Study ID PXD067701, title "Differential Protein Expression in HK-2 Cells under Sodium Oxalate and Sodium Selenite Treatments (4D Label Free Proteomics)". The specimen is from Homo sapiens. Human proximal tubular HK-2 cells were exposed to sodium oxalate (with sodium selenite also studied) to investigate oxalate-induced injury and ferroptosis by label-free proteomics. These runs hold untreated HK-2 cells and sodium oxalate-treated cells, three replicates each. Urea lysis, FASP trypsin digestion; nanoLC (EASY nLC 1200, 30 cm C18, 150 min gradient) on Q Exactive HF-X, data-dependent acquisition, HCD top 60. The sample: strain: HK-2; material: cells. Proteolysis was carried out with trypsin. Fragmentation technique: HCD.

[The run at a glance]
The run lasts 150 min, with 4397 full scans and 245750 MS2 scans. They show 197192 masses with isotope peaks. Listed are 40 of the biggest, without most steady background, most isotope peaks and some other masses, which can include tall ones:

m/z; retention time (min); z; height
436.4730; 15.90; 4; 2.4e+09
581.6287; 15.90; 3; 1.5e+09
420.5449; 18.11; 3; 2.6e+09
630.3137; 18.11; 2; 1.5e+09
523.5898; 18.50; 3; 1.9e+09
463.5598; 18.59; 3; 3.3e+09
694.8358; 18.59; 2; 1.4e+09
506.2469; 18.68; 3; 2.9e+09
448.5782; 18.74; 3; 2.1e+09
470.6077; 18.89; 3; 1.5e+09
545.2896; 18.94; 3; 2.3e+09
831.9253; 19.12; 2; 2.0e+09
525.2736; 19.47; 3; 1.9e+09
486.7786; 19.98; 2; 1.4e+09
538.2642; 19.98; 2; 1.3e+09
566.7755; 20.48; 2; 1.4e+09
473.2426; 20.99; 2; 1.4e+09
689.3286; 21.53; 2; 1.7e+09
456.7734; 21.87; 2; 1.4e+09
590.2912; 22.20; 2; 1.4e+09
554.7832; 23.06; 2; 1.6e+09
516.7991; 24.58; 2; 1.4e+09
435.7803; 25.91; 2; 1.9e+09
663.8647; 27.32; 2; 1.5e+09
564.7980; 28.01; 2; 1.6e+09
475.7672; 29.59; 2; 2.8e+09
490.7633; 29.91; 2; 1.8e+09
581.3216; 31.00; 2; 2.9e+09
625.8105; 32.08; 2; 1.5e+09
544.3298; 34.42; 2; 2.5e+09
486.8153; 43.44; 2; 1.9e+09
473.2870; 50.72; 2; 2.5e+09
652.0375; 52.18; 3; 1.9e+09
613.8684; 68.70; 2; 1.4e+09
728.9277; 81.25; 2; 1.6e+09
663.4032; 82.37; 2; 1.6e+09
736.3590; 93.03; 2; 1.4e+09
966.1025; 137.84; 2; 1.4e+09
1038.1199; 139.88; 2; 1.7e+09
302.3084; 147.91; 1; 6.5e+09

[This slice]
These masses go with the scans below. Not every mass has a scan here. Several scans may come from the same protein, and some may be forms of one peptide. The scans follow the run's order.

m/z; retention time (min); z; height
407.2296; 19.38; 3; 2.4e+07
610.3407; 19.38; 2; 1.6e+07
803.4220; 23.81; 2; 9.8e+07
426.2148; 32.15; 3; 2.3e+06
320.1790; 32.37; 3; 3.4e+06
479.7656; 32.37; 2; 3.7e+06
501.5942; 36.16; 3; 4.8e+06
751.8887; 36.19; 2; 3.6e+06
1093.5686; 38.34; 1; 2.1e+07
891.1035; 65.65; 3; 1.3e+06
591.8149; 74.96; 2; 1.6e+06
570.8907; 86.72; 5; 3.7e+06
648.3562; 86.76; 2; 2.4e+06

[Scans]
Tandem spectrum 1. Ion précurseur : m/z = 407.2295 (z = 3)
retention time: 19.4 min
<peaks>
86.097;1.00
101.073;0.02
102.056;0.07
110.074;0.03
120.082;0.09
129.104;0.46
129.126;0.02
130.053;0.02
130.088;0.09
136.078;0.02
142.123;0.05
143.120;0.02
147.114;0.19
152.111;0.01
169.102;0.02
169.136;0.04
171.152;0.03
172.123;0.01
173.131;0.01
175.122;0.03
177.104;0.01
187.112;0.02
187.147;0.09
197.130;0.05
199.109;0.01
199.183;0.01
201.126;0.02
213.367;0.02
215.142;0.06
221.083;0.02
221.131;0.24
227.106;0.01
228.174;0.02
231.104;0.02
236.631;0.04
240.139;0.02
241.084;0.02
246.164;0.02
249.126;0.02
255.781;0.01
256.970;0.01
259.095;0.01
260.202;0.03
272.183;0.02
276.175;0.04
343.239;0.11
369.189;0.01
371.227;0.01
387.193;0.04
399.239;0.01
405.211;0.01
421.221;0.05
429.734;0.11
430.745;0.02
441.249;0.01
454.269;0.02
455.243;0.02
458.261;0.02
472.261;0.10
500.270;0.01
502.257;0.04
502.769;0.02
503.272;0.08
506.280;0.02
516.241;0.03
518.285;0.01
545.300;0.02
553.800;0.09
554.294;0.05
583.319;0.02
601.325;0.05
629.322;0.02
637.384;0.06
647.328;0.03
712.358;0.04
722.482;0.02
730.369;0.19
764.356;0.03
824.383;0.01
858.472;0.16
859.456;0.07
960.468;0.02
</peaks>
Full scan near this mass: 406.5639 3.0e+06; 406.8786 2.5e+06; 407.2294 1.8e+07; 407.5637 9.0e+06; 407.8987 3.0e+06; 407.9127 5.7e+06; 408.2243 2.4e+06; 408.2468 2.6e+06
Proposed peptide: ITFKEEEPVK
Match confidence: very high, 99%
Source protein: Heterogeneous nuclear ribonucleoprotein D0 (HNRNPD, Q14103) (or a close relative)
What each peak is:
| m/z | ion |
|---|---|
| 86.10 | imm L/I |
| 102.06 | imm E |
| 120.08 | imm F |
| 129.10 | y1-18 |
| 130.09 | y1-17 |
| 147.11 | y1 |
| 172.12 | y3^2+ |
| 187.15 | a2 |
| 197.13 | b2-18 |
| 199.11 | int. EP-28 |
| 215.14 | b2 |
| 221.13 | int. TF-28 |
| 227.11 | int. EP |
| 228.17 | y2-18 |
| 241.08 | int. EE-18 |
| 249.13 | int. TF |
| 259.10 | int. EE |
| 276.18 | int. FK |
| 343.24 | y3 |
| 387.19 | int. KEE |
| 421.22 | y7-17^2+ |
| 429.73 | y7^2+ |
| 454.27 | y4-18 |
| 503.27 | y8^2+ |
| 553.80 | y9^2+ |
| 583.32 | y5-18 |
| 601.33 | y5 |
| 712.36 | y6-18 |
| 730.37 | y6 |
| 858.47 | y7 |

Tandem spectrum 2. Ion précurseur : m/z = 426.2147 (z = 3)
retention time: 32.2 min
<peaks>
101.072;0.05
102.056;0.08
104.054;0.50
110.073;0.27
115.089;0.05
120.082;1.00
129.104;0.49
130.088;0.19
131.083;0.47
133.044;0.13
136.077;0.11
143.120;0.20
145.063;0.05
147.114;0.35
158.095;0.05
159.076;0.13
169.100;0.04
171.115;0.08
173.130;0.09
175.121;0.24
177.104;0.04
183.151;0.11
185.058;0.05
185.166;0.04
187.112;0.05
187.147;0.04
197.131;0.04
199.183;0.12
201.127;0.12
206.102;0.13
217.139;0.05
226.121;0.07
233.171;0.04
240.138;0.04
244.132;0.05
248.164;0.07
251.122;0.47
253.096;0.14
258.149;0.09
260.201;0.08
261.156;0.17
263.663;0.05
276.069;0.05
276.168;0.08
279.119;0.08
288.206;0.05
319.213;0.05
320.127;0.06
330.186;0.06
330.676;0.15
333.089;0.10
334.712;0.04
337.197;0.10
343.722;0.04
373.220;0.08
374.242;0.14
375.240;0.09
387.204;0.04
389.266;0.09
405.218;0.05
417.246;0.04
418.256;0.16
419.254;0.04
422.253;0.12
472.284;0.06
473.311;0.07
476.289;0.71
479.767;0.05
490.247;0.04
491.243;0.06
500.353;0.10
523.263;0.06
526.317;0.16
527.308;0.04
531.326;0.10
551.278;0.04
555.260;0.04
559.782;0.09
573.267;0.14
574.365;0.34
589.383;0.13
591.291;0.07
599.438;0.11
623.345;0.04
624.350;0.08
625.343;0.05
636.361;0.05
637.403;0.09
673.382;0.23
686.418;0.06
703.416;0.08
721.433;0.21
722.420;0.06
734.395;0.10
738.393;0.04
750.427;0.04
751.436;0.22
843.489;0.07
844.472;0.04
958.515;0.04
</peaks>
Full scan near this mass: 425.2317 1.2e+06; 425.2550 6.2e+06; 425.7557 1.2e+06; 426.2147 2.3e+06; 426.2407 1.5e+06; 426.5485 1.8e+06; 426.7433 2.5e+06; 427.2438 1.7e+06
Proposed peptide: SAC(+57.02)DGIFHLTR
Match confidence: high, 85%
Next best: other (very low, 15%)
Source protein: Obg-like ATPase 1 (OLA1, Q9NTK5)
What each peak is:
| m/z | ion |
|---|---|
| 110.07 | imm H |
| 120.08 | imm F |
| 131.08 | a2 |
| 133.04 | imm C(cam) |
| 158.10 | y1-17 |
| 159.08 | b2 |
| 175.12 | y1 |
| 263.66 | y4^2+ |
| 276.17 | y2 |
| 333.09 | int. C(+57.02)DG |
| 337.20 | y5^2+ |
| 422.25 | y7^2+ |
| 479.77 | y8^2+ |
| 526.32 | y4 |
| 551.28 | y9-17^2+ |
| 559.78 | y9^2+ |
| 673.38 | y5 |
| 843.49 | y7 |
| 958.52 | y8 |

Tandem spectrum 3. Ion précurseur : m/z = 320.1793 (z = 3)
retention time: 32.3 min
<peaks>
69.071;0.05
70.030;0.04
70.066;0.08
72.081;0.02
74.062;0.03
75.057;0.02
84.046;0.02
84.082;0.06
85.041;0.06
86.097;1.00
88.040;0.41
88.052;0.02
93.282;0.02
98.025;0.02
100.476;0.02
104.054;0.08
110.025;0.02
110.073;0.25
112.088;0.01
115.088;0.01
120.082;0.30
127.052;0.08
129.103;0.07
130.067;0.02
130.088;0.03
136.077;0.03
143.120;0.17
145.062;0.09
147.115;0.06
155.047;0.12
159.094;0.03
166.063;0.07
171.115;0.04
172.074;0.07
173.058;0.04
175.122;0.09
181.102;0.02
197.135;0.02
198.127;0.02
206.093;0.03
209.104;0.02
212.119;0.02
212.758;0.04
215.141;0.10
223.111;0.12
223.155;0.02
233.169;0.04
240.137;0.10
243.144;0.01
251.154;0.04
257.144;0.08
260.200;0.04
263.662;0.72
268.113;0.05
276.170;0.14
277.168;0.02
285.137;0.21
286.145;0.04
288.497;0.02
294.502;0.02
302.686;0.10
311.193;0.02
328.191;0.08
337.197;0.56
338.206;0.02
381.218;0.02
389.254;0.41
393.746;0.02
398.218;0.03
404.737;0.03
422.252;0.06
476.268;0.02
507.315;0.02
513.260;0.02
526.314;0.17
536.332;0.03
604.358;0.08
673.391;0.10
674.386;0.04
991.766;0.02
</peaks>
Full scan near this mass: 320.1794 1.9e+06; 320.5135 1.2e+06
Relative to scan 2, the neutral mass is about 318.11 Da lighter. Recurring here: that scan's y1, y2, y4, y4^2+, y5, y5^2+ and y7^2+.
Proposed peptide: DGIFHLTR
Match confidence: very high, 99%
Source protein: Obg-like ATPase 1 (OLA1, Q9NTK5)
What each peak is:
| m/z | ion |
|---|---|
| 74.06 | imm T |
| 86.10 | imm L/I |
| 88.04 | a1 |
| 110.07 | imm H |
| 112.09 | imm R-17 |
| 120.08 | imm F |
| 143.12 | int. GI-28 |
| 145.06 | a2 |
| 155.05 | b2-18 |
| 171.12 | int. GI |
| 173.06 | b2 |
| 175.12 | y1 |
| 215.14 | int. LT |
| 251.15 | int. HL |
| 257.14 | int. FH-28 |
| 263.66 | y4^2+ |
| 276.17 | y2 |
| 285.14 | int. FH |
| 286.15 | b3 |
| 328.19 | y5-18^2+ |
| 337.20 | y5^2+ |
| 389.25 | y3 |
| 393.75 | y6^2+ |
| 422.25 | y7^2+ |
| 526.31 | y4 |
| 673.39 | y5 |

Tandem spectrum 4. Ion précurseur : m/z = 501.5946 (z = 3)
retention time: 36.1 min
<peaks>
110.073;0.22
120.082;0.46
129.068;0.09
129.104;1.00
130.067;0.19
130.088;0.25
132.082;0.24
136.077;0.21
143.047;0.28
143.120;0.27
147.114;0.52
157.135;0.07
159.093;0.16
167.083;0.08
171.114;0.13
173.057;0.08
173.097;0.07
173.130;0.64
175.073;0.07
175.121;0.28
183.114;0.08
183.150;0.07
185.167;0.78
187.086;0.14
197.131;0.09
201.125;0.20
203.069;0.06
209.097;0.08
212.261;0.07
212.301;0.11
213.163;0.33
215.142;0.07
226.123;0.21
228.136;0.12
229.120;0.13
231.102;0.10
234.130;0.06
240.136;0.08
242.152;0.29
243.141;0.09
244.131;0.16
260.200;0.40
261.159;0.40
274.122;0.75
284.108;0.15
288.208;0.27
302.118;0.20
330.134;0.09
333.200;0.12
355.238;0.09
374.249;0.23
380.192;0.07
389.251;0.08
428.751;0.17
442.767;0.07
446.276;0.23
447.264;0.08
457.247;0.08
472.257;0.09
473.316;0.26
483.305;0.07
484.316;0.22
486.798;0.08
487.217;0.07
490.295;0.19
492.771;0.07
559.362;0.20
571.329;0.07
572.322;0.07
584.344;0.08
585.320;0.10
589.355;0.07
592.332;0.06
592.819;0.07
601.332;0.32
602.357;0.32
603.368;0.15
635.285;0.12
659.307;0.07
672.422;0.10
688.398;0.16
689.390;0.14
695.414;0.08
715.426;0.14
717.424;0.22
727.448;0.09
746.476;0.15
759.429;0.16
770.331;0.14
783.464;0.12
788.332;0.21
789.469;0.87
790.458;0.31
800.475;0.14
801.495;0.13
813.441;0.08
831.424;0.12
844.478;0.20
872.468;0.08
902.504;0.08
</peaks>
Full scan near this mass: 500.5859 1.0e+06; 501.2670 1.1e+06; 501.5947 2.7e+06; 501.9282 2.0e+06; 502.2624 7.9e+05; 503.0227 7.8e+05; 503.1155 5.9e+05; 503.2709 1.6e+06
Proposed peptide: DWNDKEIEVLNK
Match confidence: very high, 99%
Source protein: Obg-like ATPase 1 (OLA1, Q9NTK5)
What each peak is:
| m/z | ion |
|---|---|
| 129.10 | y1-18 |
| 130.09 | y1-17 |
| 147.11 | y1 |
| 159.09 | imm W |
| 244.13 | y2-17 |
| 261.16 | y2 |
| 274.12 | a2 |
| 284.11 | b2-18 |
| 302.12 | b2 |
| 374.25 | y3 |
| 473.32 | y4 |
| 486.80 | y8^2+ |
| 487.22 | int. NDKE |
| 584.34 | y5-18 |
| 592.33 | y10-18^2+ |
| 592.82 | y10-17^2+ |
| 601.33 | y10^2+ |
| 602.36 | y5 |
| 770.33 | b6-18 |
| 788.33 | b6 |
| 844.48 | y7 |

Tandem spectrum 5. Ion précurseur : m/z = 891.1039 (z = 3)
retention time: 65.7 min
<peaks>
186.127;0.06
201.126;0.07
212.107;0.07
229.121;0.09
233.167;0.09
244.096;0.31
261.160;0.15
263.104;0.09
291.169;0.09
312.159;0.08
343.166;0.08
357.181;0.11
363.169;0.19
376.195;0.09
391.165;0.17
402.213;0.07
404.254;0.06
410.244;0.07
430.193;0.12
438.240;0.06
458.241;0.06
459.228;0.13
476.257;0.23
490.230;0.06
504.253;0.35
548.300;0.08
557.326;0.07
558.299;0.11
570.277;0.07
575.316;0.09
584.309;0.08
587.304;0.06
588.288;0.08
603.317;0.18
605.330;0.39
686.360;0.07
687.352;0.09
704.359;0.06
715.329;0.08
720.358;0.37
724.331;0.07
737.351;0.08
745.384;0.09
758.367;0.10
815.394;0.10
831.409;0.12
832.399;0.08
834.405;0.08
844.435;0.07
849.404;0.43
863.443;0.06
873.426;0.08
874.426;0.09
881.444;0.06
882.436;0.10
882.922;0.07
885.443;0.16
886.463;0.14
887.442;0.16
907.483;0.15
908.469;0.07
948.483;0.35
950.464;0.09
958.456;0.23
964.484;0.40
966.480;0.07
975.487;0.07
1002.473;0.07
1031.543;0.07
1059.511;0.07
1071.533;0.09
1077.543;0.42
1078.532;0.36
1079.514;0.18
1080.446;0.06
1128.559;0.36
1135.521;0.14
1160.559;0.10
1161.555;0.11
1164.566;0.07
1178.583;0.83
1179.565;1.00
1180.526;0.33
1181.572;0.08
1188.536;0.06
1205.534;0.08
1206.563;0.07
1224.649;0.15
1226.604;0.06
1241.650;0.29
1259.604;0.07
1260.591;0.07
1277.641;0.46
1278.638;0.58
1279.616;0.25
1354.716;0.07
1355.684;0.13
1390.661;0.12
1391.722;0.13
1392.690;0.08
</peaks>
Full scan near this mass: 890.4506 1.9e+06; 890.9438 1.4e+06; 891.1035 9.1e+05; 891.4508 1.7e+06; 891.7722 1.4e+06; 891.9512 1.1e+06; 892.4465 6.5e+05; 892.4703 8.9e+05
Proposed peptide: IDASKNEEDEGKMFIGGLSWDTTK
Match confidence: high, 90%
Source protein: a variant or close relative of Heterogeneous nuclear ribonucleoprotein D0 (HNRNPD, Q14103)
What each peak is:
| m/z | ion |
|---|---|
| 201.13 | a2 |
| 229.12 | b2 |
| 715.33 | b13-18^2+ |
| 724.33 | b13^2+ |
| 737.35 | y6 |
| 758.37 | b7 |
| 882.92 | b16^2+ |
| 964.48 | y9 |
| 1002.47 | b19-18^2+ |
| 1188.54 | b11 |
| 1224.65 | y11 |
| 1279.62 | y23^2+ |
| 1355.68 | y12 |

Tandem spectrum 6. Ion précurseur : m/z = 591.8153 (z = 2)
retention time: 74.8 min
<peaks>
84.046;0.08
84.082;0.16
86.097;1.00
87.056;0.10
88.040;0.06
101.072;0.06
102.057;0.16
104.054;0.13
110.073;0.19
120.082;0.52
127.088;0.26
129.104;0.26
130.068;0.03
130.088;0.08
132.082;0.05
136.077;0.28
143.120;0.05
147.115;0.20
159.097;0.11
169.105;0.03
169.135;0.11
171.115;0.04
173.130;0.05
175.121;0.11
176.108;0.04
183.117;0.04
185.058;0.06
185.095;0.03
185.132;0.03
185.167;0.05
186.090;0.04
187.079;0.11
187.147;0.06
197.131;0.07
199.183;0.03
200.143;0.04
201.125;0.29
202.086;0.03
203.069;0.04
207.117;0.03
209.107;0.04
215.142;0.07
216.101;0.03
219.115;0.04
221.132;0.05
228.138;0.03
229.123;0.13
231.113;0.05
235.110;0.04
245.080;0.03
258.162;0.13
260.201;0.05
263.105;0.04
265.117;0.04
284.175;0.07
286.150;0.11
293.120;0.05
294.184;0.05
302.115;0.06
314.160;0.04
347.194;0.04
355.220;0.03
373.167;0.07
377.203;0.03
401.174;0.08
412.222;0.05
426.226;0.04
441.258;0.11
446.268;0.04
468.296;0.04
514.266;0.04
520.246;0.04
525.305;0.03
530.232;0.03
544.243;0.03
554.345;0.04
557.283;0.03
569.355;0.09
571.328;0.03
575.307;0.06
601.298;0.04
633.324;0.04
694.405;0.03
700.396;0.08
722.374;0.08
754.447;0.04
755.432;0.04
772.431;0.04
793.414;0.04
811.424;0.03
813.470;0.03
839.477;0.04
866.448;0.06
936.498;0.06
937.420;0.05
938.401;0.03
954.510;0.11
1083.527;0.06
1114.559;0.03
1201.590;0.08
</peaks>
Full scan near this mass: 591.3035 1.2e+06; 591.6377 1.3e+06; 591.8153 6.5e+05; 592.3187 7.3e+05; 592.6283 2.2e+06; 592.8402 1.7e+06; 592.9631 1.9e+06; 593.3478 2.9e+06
Proposed peptide: VEDGDIIFFK
Match confidence: very high, 98%
Source protein: Obg-like ATPase 1 (OLA1, Q9NTK5)
What each peak is:
| m/z | ion |
|---|---|
| 84.05 | imm E-18 |
| 84.08 | imm K-17 |
| 86.10 | imm L/I |
| 88.04 | imm D |
| 102.06 | imm E |
| 120.08 | imm F |
| 129.10 | y1-18 |
| 130.09 | y1-17 |
| 147.12 | y1 |
| 201.13 | a2 |
| 229.12 | b2 |
| 294.18 | y2 |
| 401.17 | b4 |
| 441.26 | y3 |
| 554.35 | y4 |
| 839.48 | y7 |
| 936.50 | y8-18 |
| 954.51 | y8 |

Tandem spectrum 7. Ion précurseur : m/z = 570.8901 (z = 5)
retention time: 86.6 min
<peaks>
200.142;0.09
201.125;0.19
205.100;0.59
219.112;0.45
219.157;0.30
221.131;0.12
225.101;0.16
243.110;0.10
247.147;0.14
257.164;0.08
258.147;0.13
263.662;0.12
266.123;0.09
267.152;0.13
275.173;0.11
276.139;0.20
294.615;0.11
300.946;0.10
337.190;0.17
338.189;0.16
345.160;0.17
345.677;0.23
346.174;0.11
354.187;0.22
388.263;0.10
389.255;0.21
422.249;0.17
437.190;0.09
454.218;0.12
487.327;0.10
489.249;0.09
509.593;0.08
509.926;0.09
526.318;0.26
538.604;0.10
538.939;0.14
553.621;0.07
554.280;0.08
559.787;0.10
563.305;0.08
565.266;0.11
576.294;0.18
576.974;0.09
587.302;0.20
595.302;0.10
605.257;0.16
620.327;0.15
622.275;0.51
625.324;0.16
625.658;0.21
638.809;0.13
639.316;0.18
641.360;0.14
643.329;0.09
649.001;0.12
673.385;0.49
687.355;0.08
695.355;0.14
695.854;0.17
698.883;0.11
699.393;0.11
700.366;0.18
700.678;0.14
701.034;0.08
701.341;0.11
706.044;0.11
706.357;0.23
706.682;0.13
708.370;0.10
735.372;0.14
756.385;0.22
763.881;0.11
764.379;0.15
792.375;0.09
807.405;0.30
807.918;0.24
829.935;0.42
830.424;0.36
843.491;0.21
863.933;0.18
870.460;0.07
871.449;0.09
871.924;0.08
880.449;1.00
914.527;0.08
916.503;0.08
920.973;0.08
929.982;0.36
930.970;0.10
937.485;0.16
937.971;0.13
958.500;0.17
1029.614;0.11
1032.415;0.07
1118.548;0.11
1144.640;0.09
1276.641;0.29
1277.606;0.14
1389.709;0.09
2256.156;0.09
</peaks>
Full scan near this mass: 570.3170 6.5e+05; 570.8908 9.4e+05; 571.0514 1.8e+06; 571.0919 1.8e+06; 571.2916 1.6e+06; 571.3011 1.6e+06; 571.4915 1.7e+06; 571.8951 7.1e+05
Against scan 2, the neutral mass is about 1573.79 Da heavier. Shared peaks include scan 2's y4, y4^2+, y5, y5^2+, y7, y7^2+, y8 and y9^2+.
Proposed peptide: GAHNGQGLGNAFLSHISAC(+57.02)DGIFHLTR
Match confidence: very high, 99%
Source protein: Obg-like ATPase 1 (OLA1, Q9NTK5)
What each peak is:
| m/z | ion |
|---|---|
| 243.11 | int. GQG |
| 263.66 | y4^2+ |
| 266.12 | b3 |
| 337.19 | y5^2+ |
| 389.26 | y3 |
| 422.25 | y7^2+ |
| 437.19 | b5 |
| 509.59 | y13^3+ |
| 509.93 | y13^3+ iso1 |
| 526.32 | y4 |
| 538.60 | y14^3+ |
| 538.94 | y14^3+ iso1 |
| 559.79 | y9^2+ |
| 576.29 | y15^3+ |
| 595.30 | y10^2+ |
| 605.26 | b7-17 |
| 622.28 | b7 |
| 625.32 | y16^3+ |
| 625.66 | y16^3+ iso1 |
| 638.81 | y11^2+ |
| 639.32 | y11^2+ iso1 |
| 649.00 | y17^3+ |
| 673.39 | y5 |
| 695.36 | y12^2+ |
| 695.85 | y12^2+ iso1 |
| 735.37 | b8 |
| 763.88 | y13^2+ |
| 764.38 | y13^2+ iso1 |
| 792.38 | b9 |
| 807.41 | y14^2+ |
| 843.49 | y7 |
| 863.93 | y15^2+ |
| 937.49 | y16^2+ |
| 958.50 | y8 |
| 1118.55 | y9 |
| 1276.64 | y11 |
| 1389.71 | y12 |

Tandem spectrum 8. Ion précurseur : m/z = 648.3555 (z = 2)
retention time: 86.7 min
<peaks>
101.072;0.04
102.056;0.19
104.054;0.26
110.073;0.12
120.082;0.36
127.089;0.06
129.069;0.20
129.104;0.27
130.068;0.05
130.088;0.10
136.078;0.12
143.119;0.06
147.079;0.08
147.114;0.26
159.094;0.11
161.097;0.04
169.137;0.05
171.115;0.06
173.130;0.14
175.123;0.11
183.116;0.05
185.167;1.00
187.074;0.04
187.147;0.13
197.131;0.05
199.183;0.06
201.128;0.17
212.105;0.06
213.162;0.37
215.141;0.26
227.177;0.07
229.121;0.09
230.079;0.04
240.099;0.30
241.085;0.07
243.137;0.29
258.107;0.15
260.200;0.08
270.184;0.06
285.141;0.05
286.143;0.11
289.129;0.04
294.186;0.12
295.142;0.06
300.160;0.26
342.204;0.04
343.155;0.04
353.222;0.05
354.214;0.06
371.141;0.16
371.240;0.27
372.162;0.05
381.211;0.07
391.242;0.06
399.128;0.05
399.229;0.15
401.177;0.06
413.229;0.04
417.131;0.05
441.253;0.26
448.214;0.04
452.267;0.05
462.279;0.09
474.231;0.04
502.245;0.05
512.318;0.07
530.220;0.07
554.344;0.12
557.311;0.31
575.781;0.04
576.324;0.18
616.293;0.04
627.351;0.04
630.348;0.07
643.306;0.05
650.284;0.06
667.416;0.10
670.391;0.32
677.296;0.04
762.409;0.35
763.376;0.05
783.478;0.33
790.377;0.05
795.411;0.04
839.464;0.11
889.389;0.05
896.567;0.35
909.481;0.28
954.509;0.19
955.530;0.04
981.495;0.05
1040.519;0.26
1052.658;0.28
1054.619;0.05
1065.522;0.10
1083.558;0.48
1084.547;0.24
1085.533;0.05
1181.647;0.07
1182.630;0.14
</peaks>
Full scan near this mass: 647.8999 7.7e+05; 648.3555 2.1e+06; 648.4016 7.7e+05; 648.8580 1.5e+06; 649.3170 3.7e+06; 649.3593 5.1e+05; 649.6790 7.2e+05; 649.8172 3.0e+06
Against scan 6, the neutral mass is about 113.08 Da heavier. Shared peaks include that scan's y1, y2, y3, y4, y7 and y8. Moved by the same mass: that scan's b2 to 342.20 (b3 here).
Proposed peptide: IVEDGDIIFFK
Match confidence: very high, 99%
Source protein: Obg-like ATPase 1 (OLA1, Q9NTK5)
What each peak is:
| m/z | ion |
|---|---|
| 102.06 | imm E |
| 120.08 | imm F |
| 129.10 | y1-18 |
| 130.09 | y1-17 |
| 147.11 | y1 |
| 185.17 | a2 |
| 213.16 | b2 |
| 286.14 | int. GDI |
| 294.19 | y2 |
| 342.20 | b3 |
| 399.23 | int. GDII |
| 417.13 | int. EDGD |
| 441.25 | y3 |
| 554.34 | y4 |
| 667.42 | y5 |
| 839.46 | y7 |
| 954.51 | y8 |
| 1065.52 | y9-18 |
| 1083.56 | y9 |
| 1182.63 | y10 |

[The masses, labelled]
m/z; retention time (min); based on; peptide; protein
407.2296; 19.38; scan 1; ITFKEEEPVK; HNRNPD (or a close relative)
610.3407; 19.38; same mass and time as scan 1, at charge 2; ITFKEEEPVK; HNRNPD (or a close relative)
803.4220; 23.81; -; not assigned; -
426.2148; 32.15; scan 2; SAC(+57.02)DGIFHLTR; OLA1
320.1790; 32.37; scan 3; DGIFHLTR; OLA1
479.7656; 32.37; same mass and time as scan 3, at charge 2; DGIFHLTR; OLA1
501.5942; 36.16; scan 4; DWNDKEIEVLNK; OLA1
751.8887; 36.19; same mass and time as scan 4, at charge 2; DWNDKEIEVLNK; OLA1
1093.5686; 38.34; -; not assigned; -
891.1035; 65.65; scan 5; IDASKNEEDEGKMFIGGLSWDTTK; a variant or close relative of HNRNPD
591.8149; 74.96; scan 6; VEDGDIIFFK; OLA1
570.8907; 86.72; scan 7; GAHNGQGLGNAFLSHISAC(+57.02)DGIFHLTR; OLA1
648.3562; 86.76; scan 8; IVEDGDIIFFK; OLA1

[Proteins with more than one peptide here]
- Scans 1 and 5: 2 peptides of Heterogeneous nuclear ribonucleoprotein D0 (HNRNPD, Q14103) or of its close relatives.
- Scans 2, 3, 4, 6, 7 and 8: 6 peptides of Obg-like ATPase 1 (OLA1, Q9NTK5). These scans cover residues 99-125, 205-216 and 376-386 of its 396 residues.